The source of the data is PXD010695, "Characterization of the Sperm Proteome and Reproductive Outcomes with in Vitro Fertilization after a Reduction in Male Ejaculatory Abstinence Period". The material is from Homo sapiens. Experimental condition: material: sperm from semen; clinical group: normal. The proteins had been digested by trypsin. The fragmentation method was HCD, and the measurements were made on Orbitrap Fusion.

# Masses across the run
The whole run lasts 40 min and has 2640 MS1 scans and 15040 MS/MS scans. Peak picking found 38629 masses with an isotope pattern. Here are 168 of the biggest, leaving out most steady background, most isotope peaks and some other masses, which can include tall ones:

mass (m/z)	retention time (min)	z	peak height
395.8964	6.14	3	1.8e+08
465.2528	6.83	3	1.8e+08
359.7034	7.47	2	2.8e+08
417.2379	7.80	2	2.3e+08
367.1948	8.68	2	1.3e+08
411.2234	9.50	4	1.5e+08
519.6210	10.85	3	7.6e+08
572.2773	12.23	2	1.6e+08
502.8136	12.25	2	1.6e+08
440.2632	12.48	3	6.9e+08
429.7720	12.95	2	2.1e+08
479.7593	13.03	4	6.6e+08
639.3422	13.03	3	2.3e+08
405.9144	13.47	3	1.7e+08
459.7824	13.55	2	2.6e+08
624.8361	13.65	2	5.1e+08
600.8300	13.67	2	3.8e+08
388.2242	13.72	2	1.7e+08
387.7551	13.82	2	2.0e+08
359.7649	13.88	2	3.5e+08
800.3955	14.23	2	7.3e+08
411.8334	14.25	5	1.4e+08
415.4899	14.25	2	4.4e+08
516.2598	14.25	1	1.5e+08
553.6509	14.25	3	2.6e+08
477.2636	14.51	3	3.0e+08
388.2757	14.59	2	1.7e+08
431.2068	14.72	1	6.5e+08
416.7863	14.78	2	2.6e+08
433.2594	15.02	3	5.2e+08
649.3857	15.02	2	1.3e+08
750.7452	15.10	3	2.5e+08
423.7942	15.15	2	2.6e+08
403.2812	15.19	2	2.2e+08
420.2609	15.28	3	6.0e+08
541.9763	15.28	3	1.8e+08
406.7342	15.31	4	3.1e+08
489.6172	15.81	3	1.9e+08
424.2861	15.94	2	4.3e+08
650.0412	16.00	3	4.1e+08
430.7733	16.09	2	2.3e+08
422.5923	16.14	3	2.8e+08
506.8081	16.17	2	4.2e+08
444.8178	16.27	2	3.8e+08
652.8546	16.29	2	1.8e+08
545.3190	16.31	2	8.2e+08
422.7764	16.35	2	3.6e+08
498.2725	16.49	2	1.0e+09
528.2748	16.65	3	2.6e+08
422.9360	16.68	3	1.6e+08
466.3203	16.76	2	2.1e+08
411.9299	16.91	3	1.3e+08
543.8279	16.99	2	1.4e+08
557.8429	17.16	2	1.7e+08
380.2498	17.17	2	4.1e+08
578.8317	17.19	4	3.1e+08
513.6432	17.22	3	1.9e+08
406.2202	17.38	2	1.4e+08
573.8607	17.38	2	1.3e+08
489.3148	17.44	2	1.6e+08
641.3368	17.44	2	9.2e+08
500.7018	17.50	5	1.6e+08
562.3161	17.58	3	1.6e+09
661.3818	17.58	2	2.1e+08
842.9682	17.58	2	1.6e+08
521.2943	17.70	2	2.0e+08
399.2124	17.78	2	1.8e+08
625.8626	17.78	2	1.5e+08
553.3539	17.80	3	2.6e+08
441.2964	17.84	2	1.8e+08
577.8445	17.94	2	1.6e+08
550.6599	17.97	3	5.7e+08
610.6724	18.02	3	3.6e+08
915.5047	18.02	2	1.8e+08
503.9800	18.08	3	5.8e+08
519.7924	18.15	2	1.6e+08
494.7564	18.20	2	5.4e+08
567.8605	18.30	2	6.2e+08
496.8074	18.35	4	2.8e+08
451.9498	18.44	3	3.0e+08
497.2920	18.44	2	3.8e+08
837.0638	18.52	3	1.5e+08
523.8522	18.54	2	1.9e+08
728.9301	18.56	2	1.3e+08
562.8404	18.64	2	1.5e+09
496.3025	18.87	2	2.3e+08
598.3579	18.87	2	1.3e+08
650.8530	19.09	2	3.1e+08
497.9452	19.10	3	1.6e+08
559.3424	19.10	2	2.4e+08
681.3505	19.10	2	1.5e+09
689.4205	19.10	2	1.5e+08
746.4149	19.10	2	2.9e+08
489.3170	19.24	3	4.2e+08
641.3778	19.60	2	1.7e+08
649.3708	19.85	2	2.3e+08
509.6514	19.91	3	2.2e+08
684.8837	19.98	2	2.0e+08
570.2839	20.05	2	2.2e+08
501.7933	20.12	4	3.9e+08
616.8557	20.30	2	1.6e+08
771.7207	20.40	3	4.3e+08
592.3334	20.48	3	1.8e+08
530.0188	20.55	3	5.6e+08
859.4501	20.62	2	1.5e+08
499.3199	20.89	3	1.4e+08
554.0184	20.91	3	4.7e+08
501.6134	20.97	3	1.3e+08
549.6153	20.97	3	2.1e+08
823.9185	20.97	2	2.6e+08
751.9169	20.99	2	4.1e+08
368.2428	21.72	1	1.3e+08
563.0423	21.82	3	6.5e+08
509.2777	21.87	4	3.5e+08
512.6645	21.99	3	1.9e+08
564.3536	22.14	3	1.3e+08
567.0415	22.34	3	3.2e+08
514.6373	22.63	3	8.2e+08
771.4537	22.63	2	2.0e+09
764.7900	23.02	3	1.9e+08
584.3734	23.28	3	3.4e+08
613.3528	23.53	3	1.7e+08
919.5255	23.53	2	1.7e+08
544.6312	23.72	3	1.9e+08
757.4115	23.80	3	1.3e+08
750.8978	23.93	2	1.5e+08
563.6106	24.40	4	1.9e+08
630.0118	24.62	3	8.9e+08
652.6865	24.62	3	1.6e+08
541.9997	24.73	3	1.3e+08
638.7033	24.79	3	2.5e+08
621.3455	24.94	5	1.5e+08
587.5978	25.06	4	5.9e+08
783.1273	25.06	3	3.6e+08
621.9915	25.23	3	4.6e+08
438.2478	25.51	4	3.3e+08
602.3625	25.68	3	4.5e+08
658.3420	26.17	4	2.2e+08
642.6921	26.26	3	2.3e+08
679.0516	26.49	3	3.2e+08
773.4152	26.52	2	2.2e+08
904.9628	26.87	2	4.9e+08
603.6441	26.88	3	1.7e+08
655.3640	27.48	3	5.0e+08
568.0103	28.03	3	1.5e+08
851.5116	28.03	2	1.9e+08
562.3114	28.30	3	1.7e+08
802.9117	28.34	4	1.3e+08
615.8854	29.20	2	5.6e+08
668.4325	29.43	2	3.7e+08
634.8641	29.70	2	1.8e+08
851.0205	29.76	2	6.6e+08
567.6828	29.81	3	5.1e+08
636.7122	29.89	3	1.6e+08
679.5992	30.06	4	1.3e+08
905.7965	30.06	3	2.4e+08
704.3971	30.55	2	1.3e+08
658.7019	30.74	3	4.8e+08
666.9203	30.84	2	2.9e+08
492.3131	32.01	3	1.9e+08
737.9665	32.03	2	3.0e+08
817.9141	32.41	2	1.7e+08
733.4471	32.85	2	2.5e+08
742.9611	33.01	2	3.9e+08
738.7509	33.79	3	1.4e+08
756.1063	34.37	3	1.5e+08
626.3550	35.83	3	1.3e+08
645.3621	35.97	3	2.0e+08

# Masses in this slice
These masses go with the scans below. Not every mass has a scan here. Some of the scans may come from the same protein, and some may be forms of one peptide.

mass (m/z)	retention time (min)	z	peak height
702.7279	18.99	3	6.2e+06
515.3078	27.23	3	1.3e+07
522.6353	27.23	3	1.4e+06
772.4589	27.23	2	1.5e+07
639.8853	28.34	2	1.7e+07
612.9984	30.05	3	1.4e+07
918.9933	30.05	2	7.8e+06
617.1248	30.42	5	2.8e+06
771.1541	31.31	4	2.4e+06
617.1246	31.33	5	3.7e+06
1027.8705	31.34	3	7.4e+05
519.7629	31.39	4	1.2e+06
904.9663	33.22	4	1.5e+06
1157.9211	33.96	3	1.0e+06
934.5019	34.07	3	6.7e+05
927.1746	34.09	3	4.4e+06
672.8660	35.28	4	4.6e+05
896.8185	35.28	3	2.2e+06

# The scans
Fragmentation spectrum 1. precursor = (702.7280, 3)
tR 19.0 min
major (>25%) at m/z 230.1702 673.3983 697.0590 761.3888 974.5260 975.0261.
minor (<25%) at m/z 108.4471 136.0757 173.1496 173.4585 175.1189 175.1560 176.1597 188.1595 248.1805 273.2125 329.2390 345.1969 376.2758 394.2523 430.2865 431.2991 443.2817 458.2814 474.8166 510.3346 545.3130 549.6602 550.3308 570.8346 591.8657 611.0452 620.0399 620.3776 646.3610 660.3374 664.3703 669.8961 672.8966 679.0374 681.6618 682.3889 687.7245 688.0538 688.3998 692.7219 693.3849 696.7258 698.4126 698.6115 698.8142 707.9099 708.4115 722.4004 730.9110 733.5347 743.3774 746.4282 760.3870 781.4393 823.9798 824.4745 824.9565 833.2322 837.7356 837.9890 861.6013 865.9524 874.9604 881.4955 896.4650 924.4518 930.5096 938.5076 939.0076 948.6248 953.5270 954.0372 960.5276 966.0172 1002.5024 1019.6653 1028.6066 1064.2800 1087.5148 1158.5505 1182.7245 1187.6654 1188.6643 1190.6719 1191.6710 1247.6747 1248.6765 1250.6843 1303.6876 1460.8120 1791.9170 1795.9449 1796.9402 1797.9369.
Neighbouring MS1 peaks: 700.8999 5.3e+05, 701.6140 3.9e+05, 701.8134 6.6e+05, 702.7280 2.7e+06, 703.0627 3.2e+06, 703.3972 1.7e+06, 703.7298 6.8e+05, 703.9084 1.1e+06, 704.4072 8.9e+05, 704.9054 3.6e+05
Candidate peptides:
1) [TMT6plex]-DISTN[Deamidated]YYASQK[TMT6plex]K[TMT6plex] - 99%
Labelled peaks: 376.28 (y1); 733.53 (y2); 431.30 (y3(2+)); 948.62 (y4); 474.82 (y4(2+)); 1019.67 (y5); 510.33 (y5(2+)); 1182.72 (y6); 591.87 (y6(2+)); 673.40 (y7(2+)); 1460.81 (y8); 730.91 (y8(2+)); 781.44 (y9(2+)); 824.96 (y10(2+)); 881.50 (y11(2+)); 345.20 (b1); 458.28 (b2); 545.31 (b3); 646.36 (b4); 761.39 (b5); 924.45 (b6); 1087.51 (b7); 1158.55 (b8); 865.95 (b11(2+)); 722.40 (y8-17(2+)); 743.38 (b5-18); 430.29 (a2); 696.73 (prec-18(3+)); 697.06 (prec-17(3+)); 136.08 (imm Y); 230.17 (intact tag)

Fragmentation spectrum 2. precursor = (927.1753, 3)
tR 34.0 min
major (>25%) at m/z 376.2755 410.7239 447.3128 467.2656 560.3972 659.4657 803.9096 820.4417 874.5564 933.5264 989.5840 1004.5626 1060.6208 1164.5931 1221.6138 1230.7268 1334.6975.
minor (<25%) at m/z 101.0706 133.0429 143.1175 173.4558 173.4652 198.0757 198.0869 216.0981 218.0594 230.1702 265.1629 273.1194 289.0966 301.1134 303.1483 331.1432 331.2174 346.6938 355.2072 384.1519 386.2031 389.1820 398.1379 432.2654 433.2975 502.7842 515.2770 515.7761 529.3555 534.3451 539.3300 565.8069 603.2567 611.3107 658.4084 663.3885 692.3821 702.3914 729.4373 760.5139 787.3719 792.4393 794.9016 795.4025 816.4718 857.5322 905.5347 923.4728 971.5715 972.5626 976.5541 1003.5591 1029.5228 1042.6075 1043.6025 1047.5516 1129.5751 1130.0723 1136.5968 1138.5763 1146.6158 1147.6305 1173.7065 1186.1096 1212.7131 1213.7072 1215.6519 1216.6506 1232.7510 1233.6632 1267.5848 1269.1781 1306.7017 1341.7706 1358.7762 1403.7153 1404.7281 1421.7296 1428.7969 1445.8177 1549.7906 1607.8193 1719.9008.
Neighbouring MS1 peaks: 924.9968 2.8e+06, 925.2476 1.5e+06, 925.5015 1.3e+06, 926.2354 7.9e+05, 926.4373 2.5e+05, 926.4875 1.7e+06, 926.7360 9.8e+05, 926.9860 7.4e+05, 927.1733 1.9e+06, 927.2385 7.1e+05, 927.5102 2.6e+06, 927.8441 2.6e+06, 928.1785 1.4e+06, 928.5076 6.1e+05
Candidate peptides:
1) [TMT6plex]-TTPYQIAC[Carbamidomethyl]GISQGLADNTVIAK[TMT6plex] - 99%
Labelled peaks: 376.28 (y1); 447.31 (y2); 560.40 (y3); 659.47 (y4); 760.51 (y5); 874.56 (y6); 989.58 (y7); 1060.62 (y8); 1173.71 (y9); 1230.73 (y10); 1358.78 (y11); 1445.82 (y12); 331.22 (b1); 432.27 (b2); 692.38 (b4); 820.44 (b5); 933.53 (b6); 1004.56 (b7); 1164.59 (b8); 1221.61 (b9); 1334.70 (b10); 1421.73 (b11); 1549.79 (b12); 1719.90 (b14); 857.53 (y6-17); 971.57 (y7-18); 972.56 (y7-17); 1042.61 (y8-18); 1043.60 (y8-17); 1212.71 (y10-18); 1213.71 (y10-17); 1341.77 (y11-17); 1428.80 (y12-17); 1403.72 (b11-18); 905.53 (a6); 1136.60 (a8); 1306.70 (a10); 198.09 (internal-SQ-18); 216.10 (internal-SQ); 218.06 (internal-C[Carbamidomethyl]G); 273.12 (internal-SQG); 289.10 (internal-AC[Carbamidomethyl]G); 301.11 (internal-ADN); 331.14 (internal-C[Carbamidomethyl]GI); 386.20 (internal-GISQ); 389.18 (internal-PYQ); 101.07 (imm Q); 133.04 (imm C(cam)); 230.17 (intact tag); 1404.73 (b11-18 iso1)

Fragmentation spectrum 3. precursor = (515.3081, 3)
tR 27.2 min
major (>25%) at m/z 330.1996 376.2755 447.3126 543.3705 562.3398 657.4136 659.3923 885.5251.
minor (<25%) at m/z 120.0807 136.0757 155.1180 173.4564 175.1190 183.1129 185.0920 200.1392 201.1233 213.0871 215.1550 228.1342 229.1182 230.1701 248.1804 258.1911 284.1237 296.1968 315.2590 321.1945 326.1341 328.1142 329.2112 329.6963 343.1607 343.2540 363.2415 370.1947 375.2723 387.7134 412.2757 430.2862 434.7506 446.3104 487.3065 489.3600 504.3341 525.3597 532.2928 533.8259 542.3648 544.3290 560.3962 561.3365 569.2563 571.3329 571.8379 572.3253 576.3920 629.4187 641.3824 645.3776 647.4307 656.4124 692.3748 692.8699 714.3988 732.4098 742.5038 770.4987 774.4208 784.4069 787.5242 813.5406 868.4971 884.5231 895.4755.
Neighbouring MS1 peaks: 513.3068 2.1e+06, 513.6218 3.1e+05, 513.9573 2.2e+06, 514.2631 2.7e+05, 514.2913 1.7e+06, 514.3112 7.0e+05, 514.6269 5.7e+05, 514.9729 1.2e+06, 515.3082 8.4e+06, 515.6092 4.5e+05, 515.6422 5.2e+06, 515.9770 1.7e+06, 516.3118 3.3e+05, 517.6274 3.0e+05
Candidate peptides:
1) [TMT6plex]-LSLNIDPDAK[TMT6plex] - 99%
Labelled peaks: 376.28 (y1); 447.31 (y2); 562.34 (y3); 659.39 (y4); 330.20 (y4(2+)); 774.42 (y5); 387.71 (y5(2+)); 343.25 (b1); 430.29 (b2); 543.37 (b3); 657.41 (b4); 770.50 (b5); 885.53 (b6); 544.33 (y3-18); 641.38 (y4-18); 321.19 (y4-18(2+)); 412.28 (b2-18); 525.36 (b3-18); 868.50 (b6-17); 315.26 (a1); 629.42 (a4); 742.50 (a5); 183.11 (internal-SL-18); 185.09 (internal-DP-28); 200.14 (internal-LN-28); 201.12 (internal-SL); 213.09 (internal-DP); 228.13 (internal-LN); 229.12 (internal-ID); 284.12 (internal-PDA); 328.11 (internal-DPD); 343.16 (internal-NID); 230.17 (intact tag)
Likely also present: [TMT6plex]-SQSLSYASLK[TMT6plex] (3+, m/z 514.64): 489.36 (y2); 532.29 (b3); 576.39 (y3); 645.38 (b4); 647.43 (y4); 732.41 (b5); 895.48 (b6)

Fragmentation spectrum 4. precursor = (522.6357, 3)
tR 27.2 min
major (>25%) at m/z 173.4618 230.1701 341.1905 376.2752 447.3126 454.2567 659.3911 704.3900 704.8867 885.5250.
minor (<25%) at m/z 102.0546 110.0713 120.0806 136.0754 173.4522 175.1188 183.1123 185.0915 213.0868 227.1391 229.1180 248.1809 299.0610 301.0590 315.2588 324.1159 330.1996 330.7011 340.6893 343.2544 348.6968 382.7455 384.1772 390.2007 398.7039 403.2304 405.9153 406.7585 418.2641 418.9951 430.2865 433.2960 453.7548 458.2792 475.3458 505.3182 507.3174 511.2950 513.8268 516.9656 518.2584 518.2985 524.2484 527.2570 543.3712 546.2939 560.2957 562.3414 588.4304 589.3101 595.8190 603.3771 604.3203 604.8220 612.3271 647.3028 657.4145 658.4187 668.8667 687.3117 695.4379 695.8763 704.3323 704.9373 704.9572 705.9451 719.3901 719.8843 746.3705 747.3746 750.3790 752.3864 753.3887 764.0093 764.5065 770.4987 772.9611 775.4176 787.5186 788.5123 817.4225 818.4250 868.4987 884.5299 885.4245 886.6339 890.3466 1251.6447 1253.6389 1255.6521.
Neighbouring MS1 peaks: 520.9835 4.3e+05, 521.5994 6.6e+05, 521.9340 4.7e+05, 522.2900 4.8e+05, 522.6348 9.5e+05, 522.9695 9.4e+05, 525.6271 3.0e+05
Relative to scan 3, this peptide measures about 21.98 Da heavier. The peaks in common include that scan's b3, b4, b5, y1, y2, y3, y4 and y4(2+). Shifted by that mass, divided by the ion's charge: scan 3's y5(2+) to 398.70.
Candidate peptides:
1) [TMT6plex]-LSLNIDPDAK[TMT6plex] with a sodium ion in place of a proton (+21.982 Da); the site is not settled - 90%
Labelled peaks: 376.28 (y1); 447.31 (y2); 562.34 (y3); 659.39 (y4); 330.20 (y4(2+)); 398.70 (y5(2+)); 612.33 (y9(2+)); 343.25 (b1); 430.29 (b2); 543.37 (b3); 657.41 (b4); 770.50 (b5); 560.30 (y8-17(2+)); 315.26 (a1); 516.97 (prec-17(3+)); 230.17 (intact tag)

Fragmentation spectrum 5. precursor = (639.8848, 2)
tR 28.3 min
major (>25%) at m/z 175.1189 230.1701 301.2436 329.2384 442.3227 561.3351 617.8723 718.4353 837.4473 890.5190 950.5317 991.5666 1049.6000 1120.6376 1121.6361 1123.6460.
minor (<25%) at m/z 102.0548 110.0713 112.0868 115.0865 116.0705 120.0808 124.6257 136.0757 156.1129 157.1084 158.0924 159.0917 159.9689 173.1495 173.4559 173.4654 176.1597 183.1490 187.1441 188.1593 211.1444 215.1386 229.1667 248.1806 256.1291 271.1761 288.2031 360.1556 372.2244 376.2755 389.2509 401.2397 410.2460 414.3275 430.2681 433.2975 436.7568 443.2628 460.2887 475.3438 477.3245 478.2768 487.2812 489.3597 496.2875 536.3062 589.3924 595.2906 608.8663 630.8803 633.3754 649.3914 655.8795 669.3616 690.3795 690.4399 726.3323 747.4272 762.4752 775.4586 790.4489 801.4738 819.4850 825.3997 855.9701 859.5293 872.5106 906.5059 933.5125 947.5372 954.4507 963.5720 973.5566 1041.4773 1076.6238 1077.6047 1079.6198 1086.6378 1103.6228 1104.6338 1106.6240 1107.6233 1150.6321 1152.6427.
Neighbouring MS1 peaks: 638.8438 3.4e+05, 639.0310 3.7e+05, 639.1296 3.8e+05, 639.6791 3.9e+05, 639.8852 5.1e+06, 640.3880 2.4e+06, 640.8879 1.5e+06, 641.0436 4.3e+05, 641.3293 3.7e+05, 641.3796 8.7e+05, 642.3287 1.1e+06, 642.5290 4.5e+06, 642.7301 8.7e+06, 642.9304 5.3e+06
Candidate peptides:
1) [TMT6plex]-VLFETATLR - 99%
Labelled peaks: 175.12 (y1); 288.20 (y2); 389.25 (y3); 460.29 (y4); 561.34 (y5); 690.38 (y6); 837.45 (y7); 950.53 (y8); 329.24 (b1); 442.32 (b2); 589.39 (b3); 718.44 (b4); 819.49 (b5); 890.52 (b6); 991.57 (b7); 157.11 (y1-18); 158.09 (y1-17); 271.18 (y2-17); 372.22 (y3-17); 443.26 (y4-17); 933.51 (y8-17); 801.47 (b5-18); 872.51 (b6-18); 973.56 (b7-18); 1086.64 (b8-18); 301.24 (a1); 414.33 (a2); 690.44 (a4); 963.57 (a7); 630.88 (prec-18(2+)); 187.14 (internal-TL-28); 215.14 (internal-TL); 102.05 (imm E); 112.09 (imm R-17); 120.08 (imm F); 230.17 (intact tag)

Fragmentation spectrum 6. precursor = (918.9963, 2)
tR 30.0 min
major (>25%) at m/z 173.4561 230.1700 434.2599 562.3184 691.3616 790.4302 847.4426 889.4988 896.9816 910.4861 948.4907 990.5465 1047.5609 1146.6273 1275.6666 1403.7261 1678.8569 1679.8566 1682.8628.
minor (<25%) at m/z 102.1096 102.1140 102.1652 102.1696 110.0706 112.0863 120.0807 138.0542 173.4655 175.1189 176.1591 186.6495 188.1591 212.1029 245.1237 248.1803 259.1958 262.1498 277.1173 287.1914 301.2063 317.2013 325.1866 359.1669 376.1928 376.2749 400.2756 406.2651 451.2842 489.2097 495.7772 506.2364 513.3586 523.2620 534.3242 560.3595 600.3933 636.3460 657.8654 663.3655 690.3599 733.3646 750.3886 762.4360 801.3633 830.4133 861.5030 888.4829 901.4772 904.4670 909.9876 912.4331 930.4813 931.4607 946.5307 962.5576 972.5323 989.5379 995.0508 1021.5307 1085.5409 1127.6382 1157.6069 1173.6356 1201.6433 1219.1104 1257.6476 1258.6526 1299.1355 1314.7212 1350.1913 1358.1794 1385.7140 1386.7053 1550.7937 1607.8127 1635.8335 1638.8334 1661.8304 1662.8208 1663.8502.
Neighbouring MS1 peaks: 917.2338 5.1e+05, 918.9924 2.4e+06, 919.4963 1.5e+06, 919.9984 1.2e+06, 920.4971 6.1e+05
Candidate peptides:
1) [TMT6plex]-GFQEVVTPNIFNSR - 99%
Labelled peaks: 175.12 (y1); 262.15 (y2); 376.19 (y3); 523.26 (y4); 636.35 (y5); 750.39 (y6); 847.44 (y7); 948.49 (y8); 1047.56 (y9); 1146.63 (y10); 1275.67 (y11); 1403.73 (y12); 1550.79 (y13); 287.19 (b1); 434.26 (b2); 562.32 (b3); 691.36 (b4); 790.43 (b5); 889.50 (b6); 990.55 (b7); 1201.64 (b9); 1314.72 (b10); 245.12 (y2-17); 359.17 (y3-17); 506.24 (y4-17); 733.36 (y6-17); 830.41 (y7-17); 930.48 (y8-18); 931.46 (y8-17); 1257.65 (y11-18); 1258.65 (y11-17); 1385.71 (y12-18); 1386.71 (y12-17); 972.53 (b7-18); 259.20 (a1); 406.27 (a2); 534.32 (a3); 663.37 (a4); 762.44 (a5); 861.50 (a6); 909.99 (prec-18(2+)); 910.49 (prec-17(2+)); 212.10 (internal-PN); 325.19 (internal-PNI); 112.09 (imm R-17); 120.08 (imm F); 230.17 (intact tag)

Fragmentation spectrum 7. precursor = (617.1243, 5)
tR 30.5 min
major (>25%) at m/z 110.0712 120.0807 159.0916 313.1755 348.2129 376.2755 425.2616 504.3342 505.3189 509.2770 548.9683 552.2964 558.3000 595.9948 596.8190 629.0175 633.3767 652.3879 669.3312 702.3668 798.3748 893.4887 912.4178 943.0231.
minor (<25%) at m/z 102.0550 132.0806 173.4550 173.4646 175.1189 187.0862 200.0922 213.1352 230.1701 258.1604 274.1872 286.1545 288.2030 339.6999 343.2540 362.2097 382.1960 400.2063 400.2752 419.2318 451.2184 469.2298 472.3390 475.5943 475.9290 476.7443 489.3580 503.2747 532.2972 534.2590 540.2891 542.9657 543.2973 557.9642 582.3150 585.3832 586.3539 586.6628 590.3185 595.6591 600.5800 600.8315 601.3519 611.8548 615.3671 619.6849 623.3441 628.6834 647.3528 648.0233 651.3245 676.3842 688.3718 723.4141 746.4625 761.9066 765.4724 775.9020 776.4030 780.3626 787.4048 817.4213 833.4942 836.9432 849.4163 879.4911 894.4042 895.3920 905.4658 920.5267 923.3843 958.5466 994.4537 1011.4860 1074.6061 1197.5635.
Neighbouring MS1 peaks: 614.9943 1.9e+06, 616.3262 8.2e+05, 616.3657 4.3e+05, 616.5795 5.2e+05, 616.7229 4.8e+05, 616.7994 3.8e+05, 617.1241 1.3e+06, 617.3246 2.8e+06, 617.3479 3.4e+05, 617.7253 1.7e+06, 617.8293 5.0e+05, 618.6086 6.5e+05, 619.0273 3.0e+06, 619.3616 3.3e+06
Candidate peptides:
1) [TMT6plex]-GIWHNDN[Deamidated]K[TMT6plex]TFLVWVNEEDHLR - 95%
Labelled peaks: 175.12 (y1); 288.20 (y2); 425.26 (y3); 213.14 (y3(2+)); 540.29 (y4); 669.33 (y5); 798.37 (y6); 912.42 (y7); 1011.49 (y8); 1197.56 (y9); 400.28 (b2); 586.35 (b3); 723.41 (b4); 362.21 (b4(2+)); 419.23 (b5(2+)); 476.74 (b6(2+)); 534.26 (b7(2+)); 475.59 (b8(3+)); 509.28 (b9(3+)); 836.94 (b10(2+)); 558.30 (b10(3+)); 893.49 (b11(2+)); 595.99 (b11(3+)); 943.02 (b12(2+)); 629.02 (b12(3+)); 651.32 (y5-18); 780.36 (y6-18); 894.40 (y7-18); 895.39 (y7-17); 994.45 (y8-17); 258.16 (internal-VW-28); 286.15 (internal-VW); 702.37 (internal-NDN[Deamidated]K[TMT6plex]); 102.06 (imm E); 110.07 (imm H); 120.08 (imm F); 159.09 (imm W); 230.17 (intact tag); 475.93 (b8(3+) iso1)

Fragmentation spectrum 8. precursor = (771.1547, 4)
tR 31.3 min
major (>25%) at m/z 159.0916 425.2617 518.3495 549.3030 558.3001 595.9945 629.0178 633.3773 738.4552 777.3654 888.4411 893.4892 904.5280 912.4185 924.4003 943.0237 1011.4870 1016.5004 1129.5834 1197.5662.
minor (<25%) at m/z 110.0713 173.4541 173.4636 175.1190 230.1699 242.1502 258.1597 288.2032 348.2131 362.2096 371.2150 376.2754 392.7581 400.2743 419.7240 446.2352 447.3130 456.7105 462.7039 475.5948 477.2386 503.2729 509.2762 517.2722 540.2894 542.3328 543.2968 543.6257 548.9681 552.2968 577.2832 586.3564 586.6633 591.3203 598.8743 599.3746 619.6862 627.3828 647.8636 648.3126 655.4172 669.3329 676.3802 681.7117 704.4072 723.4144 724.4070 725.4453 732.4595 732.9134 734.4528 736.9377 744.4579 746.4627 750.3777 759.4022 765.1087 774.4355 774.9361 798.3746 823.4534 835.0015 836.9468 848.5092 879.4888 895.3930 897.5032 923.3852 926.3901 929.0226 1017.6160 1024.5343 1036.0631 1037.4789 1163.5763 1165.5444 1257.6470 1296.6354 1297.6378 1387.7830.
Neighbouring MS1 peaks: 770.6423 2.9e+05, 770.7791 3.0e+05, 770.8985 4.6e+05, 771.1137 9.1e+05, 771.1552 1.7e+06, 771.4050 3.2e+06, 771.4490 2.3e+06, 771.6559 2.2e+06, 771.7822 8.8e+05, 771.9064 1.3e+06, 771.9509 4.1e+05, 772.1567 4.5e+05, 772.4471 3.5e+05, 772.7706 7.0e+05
Same neutral mass as scan 7, at another charge. A modification may sit on another residue here, which would move the fragments between the two sites. Recurring here: that scan's y2, y3, y4, y5, y6, y7, y8 and y9.
Candidate peptides:
1) [TMT6plex]-GIWHN[Deamidated]DNK[TMT6plex]TFLVWVNEEDHLR - 95%
Labelled peaks: 175.12 (y1); 288.20 (y2); 425.26 (y3); 540.29 (y4); 669.33 (y5); 798.37 (y6); 912.42 (y7); 456.71 (y7(2+)); 1011.49 (y8); 1197.57 (y9); 1296.64 (y10); 400.27 (b2); 586.36 (b3); 723.41 (b4); 362.21 (b4(2+)); 419.72 (b5(2+)); 477.24 (b6(2+)); 475.59 (b8(3+)); 509.28 (b9(3+)); 836.95 (b10(2+)); 558.30 (b10(3+)); 893.49 (b11(2+)); 595.99 (b11(3+)); 943.02 (b12(2+)); 629.02 (b12(3+)); 1036.06 (b13(2+)); 895.39 (y7-17); 110.07 (imm H); 159.09 (imm W); 230.17 (intact tag); 1297.64 (y10 iso1)

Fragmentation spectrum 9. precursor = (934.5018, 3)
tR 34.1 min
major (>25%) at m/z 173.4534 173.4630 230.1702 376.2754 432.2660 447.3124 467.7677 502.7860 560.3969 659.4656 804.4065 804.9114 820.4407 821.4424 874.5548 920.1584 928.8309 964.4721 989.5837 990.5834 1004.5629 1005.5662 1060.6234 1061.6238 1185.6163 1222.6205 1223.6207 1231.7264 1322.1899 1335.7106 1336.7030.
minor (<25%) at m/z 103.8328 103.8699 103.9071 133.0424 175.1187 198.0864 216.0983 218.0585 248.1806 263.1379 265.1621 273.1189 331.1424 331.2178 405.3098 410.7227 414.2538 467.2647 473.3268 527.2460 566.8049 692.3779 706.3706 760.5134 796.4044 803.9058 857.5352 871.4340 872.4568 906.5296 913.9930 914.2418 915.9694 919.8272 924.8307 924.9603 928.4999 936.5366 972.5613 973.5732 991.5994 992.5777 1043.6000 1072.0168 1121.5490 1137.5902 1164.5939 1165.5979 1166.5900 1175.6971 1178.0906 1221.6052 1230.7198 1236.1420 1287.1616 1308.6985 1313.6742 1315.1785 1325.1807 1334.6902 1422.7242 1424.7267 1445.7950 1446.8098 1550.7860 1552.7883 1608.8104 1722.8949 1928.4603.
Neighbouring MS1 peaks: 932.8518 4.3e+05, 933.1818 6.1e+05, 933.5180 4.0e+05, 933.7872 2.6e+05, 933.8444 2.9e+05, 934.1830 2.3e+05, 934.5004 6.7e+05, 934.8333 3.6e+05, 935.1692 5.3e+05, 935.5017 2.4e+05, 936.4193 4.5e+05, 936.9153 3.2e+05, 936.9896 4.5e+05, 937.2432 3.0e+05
Candidate peptides: none found

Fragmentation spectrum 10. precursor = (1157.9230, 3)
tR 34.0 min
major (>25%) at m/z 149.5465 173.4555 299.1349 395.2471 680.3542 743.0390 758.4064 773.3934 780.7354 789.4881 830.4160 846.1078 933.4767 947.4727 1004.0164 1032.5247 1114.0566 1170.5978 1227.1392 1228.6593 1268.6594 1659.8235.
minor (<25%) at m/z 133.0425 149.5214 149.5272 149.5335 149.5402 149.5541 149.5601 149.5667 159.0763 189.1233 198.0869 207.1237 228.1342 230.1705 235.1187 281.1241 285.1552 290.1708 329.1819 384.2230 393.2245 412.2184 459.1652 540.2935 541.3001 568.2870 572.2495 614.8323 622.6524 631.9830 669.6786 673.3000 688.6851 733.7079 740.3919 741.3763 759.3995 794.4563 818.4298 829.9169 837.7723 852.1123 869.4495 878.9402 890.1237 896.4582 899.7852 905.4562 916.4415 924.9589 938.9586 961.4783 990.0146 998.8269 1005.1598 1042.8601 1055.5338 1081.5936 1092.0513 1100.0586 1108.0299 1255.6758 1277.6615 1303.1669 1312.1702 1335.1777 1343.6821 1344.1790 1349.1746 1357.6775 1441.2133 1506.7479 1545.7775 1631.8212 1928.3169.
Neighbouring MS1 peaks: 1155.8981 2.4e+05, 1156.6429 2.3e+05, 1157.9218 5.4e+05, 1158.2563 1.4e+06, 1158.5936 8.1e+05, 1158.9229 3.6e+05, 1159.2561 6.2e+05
Candidate peptides:
1) [TMT6plex]-SK[TMT6plex]DYEFMWNPHLGYILTC[Carbamidomethyl]PSNLGTGL - 99%
Labelled peaks: 189.12 (y2); 290.17 (y3); 758.41 (y8); 789.49 (b3); 395.25 (b3(2+)); 1081.59 (b5); 541.30 (b5(2+)); 1228.66 (b6); 614.83 (b6(2+)); 680.35 (b7(2+)); 1545.78 (b8); 773.39 (b8(2+)); 1659.82 (b9); 830.42 (b9(2+)); 878.94 (b10(2+)); 947.47 (b11(2+)); 1004.02 (b12(2+)); 1032.52 (b13(2+)); 1114.06 (b14(2+)); 1170.60 (b15(2+)); 1227.14 (b16(2+)); 1277.66 (b17(2+)); 1357.68 (b18(2+)); 1506.75 (b21(2+)); 329.18 (y4-18); 740.39 (y8-18); 741.38 (y8-17); 938.96 (b11-17(2+)); 1268.66 (b17-18(2+)); 1349.17 (b18-17(2+)); 1441.21 (b20-17(2+)); 1631.82 (a9); 159.08 (internal-GT); 207.12 (internal-PH-28); 228.13 (internal-NL); 235.12 (internal-PH); 281.12 (internal-PSN-18); 285.16 (internal-NLG); 299.13 (internal-PSN); 412.22 (internal-PSNL); 459.17 (internal-C[Carbamidomethyl]PSN); 568.29 (internal-PHLGY); 133.04 (imm C(cam)); 230.17 (intact tag)

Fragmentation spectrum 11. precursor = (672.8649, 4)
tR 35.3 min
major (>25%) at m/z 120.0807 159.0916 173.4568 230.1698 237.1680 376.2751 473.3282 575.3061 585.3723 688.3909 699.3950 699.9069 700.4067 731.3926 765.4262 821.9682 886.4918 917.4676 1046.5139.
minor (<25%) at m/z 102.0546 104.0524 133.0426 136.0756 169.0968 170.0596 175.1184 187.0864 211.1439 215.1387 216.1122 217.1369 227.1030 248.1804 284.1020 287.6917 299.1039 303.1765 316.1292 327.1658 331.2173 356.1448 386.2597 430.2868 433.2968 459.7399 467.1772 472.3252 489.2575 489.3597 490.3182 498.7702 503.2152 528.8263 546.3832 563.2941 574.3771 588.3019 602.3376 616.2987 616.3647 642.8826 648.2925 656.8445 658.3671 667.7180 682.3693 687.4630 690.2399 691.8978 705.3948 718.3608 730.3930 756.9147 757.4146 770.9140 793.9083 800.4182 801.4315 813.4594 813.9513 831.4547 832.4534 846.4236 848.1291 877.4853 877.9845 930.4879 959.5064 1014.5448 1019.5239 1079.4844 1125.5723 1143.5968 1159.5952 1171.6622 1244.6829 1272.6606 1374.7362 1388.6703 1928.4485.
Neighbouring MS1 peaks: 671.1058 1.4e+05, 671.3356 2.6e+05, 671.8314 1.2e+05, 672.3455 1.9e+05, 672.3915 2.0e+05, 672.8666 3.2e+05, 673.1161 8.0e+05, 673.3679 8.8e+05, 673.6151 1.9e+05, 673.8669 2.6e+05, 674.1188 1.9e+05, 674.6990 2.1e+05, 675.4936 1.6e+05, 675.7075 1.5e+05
Candidate peptides:
1) [TMT6plex]-TVWDWELMNDIK[TMT6plex]PIWQR - 99%
Labelled peaks: 175.12 (y1); 303.18 (y2); 489.26 (y3); 602.34 (y4); 699.40 (y5); 528.83 (y6(2+)); 585.37 (y7(2+)); 642.88 (y8(2+)); 699.91 (y9(2+)); 765.43 (y10(2+)); 821.97 (y11(2+)); 886.49 (y12(2+)); 331.22 (b1); 430.29 (b2); 616.36 (b3); 731.39 (b4); 917.47 (b5); 1046.51 (b6); 1159.60 (b7); 682.37 (y5-17); 756.91 (y10-17(2+)); 813.46 (y11-17(2+)); 877.49 (y12-18(2+)); 877.98 (y12-17(2+)); 211.14 (internal-PI); 316.13 (internal-WE); 102.05 (imm E); 104.05 (imm M); 159.09 (imm W); 230.17 (intact tag); 700.41 (y9(2+) iso1); 757.41 (y10-17(2+) iso1)

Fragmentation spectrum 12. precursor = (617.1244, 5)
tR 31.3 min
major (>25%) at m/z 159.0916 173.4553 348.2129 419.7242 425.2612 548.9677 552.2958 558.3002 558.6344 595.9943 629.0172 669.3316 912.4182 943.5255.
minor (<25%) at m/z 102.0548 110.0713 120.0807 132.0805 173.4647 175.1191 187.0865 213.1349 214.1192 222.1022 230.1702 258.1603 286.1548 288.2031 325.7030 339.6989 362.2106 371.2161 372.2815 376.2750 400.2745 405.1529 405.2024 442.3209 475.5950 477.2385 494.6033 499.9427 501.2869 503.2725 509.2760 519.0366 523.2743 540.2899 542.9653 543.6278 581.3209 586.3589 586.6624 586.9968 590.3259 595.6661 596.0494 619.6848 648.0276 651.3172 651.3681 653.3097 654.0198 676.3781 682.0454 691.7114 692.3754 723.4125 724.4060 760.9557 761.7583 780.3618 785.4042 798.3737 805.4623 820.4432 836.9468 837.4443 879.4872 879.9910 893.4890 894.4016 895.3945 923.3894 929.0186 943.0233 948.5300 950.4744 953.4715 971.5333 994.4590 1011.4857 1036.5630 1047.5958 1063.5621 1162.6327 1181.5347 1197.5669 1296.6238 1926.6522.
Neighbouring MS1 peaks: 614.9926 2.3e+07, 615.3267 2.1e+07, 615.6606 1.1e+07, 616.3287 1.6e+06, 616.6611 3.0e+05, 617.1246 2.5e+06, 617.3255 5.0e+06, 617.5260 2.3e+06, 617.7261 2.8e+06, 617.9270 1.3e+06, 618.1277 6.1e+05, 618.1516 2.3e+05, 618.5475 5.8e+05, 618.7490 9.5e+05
Same precursor as scan 7. A modification may sit on another residue here, which would move the fragments between the two sites. Shared peaks include scan 7's y3, y3(2+), y4, y5, y6, y7, y8 and y9.
Candidate peptides:
1) [TMT6plex]-GIWHN[Deamidated]DNK[TMT6plex]TFLVWVNEEDHLR - 98%
Labelled peaks: 175.12 (y1); 288.20 (y2); 425.26 (y3); 213.13 (y3(2+)); 540.29 (y4); 669.33 (y5); 798.37 (y6); 912.42 (y7); 1011.49 (y8); 1197.57 (y9); 1296.62 (y10); 400.27 (b2); 586.36 (b3); 723.41 (b4); 362.21 (b4(2+)); 419.72 (b5(2+)); 953.47 (b6); 477.24 (b6(2+)); 475.60 (b8(3+)); 509.28 (b9(3+)); 836.95 (b10(2+)); 558.30 (b10(3+)); 893.49 (b11(2+)); 595.99 (b11(3+)); 943.02 (b12(2+)); 629.02 (b12(3+)); 651.32 (y5-18); 780.36 (y6-18); 894.40 (y7-18); 895.39 (y7-17); 994.46 (y8-17); 372.28 (a2); 214.12 (internal-VN); 258.16 (internal-VW-28); 286.15 (internal-VW); 102.05 (imm E); 110.07 (imm H); 120.08 (imm F); 159.09 (imm W); 230.17 (intact tag); 558.63 (b10(3+) iso1); 943.53 (b12(2+) iso1)

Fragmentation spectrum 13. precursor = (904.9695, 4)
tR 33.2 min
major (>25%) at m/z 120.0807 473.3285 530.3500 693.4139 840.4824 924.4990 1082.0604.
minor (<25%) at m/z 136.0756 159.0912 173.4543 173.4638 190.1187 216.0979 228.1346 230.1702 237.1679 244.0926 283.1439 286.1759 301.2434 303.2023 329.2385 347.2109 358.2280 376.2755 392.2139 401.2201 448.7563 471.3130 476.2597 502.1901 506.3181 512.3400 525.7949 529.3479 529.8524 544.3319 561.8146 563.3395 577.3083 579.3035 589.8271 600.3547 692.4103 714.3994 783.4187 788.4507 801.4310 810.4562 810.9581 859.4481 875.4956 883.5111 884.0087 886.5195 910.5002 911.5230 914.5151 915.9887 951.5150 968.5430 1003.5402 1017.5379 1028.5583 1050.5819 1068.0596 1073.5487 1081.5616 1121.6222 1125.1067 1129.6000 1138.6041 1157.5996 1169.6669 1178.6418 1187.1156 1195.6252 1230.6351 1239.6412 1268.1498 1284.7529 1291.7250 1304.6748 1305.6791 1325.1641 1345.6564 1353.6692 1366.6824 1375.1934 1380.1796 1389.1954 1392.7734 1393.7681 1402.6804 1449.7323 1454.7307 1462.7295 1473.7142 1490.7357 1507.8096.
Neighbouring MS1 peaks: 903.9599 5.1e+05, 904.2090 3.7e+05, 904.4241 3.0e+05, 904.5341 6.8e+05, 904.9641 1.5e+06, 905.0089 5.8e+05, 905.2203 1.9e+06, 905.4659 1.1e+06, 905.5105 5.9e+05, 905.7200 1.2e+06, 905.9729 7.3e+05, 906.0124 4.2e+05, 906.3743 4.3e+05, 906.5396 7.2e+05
Candidate peptides:
1) [TMT6plex]-QLENSLNEFGEK[TMT6plex]WELNSGDGAFYGPK[TMT6plex] - 99%
Labelled peaks: 376.28 (y1); 473.33 (y2); 237.17 (y2(2+)); 530.35 (y3); 693.41 (y4); 347.21 (y4(2+)); 840.48 (y5); 911.52 (y6); 968.54 (y7); 1230.64 (y18(2+)); 358.23 (b1); 471.31 (b2); 600.35 (b3); 714.40 (b4); 801.43 (b5); 914.52 (b6); 1028.56 (b7); 1157.60 (b8); 1304.67 (b9); 1490.74 (b11); 924.50 (b12(2+)); 1017.54 (b13(2+)); 1082.06 (b14(2+)); 1138.60 (b15(2+)); 1195.63 (b16(2+)); 1325.16 (b19(2+)); 1353.67 (b20(2+)); 1389.20 (b21(2+)); 1462.73 (b22(2+)); 512.34 (y3-18); 951.52 (y7-17); 476.26 (y7-17(2+)); 783.42 (b5-18); 1473.71 (b11-17); 915.99 (b12-17(2+)); 1073.55 (b14-17(2+)); 1129.60 (b15-18(2+)); 1187.12 (b16-17(2+)); 1380.18 (b21-18(2+)); 886.52 (a6); 216.10 (internal-EN-28); 228.13 (internal-LN); 244.09 (internal-EN); 544.33 (internal-GEK[TMT6plex]); 120.08 (imm F); 136.08 (imm Y); 159.09 (imm W); 230.17 (intact tag); 1305.68 (b9 iso1)

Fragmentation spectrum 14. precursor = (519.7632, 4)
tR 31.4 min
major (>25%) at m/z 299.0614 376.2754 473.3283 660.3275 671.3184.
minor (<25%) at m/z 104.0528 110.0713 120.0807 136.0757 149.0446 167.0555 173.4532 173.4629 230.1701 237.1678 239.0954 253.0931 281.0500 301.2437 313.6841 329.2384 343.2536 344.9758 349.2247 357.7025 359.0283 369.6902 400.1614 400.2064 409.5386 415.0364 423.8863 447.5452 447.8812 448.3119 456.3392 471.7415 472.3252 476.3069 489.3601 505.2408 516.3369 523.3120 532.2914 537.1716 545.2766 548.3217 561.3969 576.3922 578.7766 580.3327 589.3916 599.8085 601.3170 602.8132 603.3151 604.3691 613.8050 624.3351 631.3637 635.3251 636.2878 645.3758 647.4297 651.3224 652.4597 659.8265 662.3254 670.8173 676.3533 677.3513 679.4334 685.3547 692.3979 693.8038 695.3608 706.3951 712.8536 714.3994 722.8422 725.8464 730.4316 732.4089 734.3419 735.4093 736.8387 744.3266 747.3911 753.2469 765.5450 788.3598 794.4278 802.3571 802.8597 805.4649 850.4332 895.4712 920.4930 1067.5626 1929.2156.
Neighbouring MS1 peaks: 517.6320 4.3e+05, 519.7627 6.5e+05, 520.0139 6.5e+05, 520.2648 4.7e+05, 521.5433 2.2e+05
Candidate peptides: no confident match

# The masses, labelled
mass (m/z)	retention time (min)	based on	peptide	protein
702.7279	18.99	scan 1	[TMT6plex]-DISTN[Deamidated]YYASQK[TMT6plex]K[TMT6plex]	HSP90B1
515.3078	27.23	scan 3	[TMT6plex]-LSLNIDPDAK[TMT6plex]	HSP90B1
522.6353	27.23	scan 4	[TMT6plex]-LSLNIDPDAK[TMT6plex] with a sodium ion in place of a proton (+21.982 Da) (unlocalised)	HSP90B1
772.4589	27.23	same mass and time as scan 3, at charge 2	[TMT6plex]-LSLNIDPDAK[TMT6plex]	HSP90B1
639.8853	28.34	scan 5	[TMT6plex]-VLFETATLR	HSP90B1
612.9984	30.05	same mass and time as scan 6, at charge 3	[TMT6plex]-GFQEVVTPNIFNSR	TARS1
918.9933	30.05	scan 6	[TMT6plex]-GFQEVVTPNIFNSR	TARS1
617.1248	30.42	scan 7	[TMT6plex]-GIWHNDN[Deamidated]K[TMT6plex]TFLVWVNEEDHLR	CKB
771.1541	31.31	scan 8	[TMT6plex]-GIWHN[Deamidated]DNK[TMT6plex]TFLVWVNEEDHLR	CKB
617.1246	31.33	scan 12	[TMT6plex]-GIWHN[Deamidated]DNK[TMT6plex]TFLVWVNEEDHLR	CKB
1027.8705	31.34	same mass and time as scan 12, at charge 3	[TMT6plex]-GIWHN[Deamidated]DNK[TMT6plex]TFLVWVNEEDHLR	CKB
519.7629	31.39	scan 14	unlabelled	-
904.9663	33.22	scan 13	[TMT6plex]-QLENSLNEFGEK[TMT6plex]WELNSGDGAFYGPK[TMT6plex]	TARS1
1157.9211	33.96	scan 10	[TMT6plex]-SK[TMT6plex]DYEFMWNPHLGYILTC[Carbamidomethyl]PSNLGTGL	CKB
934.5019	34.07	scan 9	unlabelled	-
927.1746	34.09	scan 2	[TMT6plex]-TTPYQIAC[Carbamidomethyl]GISQGLADNTVIAK[TMT6plex]	TARS1
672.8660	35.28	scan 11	[TMT6plex]-TVWDWELMNDIK[TMT6plex]PIWQR	HSP90B1
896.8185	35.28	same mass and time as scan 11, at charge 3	[TMT6plex]-TVWDWELMNDIK[TMT6plex]PIWQR	HSP90B1

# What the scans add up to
- Scans 1, 3, 4, 5 and 11: 4 peptides of Endoplasmin (HSP90B1, P14625). These scans cover residues 329-345, 672-683, 716-724 and 745-754 of its 803 residues.
- Scans 2, 6 and 13: 3 peptides of Threonine--tRNA ligase 1, cytoplasmic (TARS1, P26639). These scans cover residues 100-121, 368-381 and 518-543 of its 723 residues.
- Scans 7, 8, 10 and 12: 2 peptides of Creatine kinase B-type (CKB, P12277). These scans cover residues 216-236 and 266-291 of its 381 residues.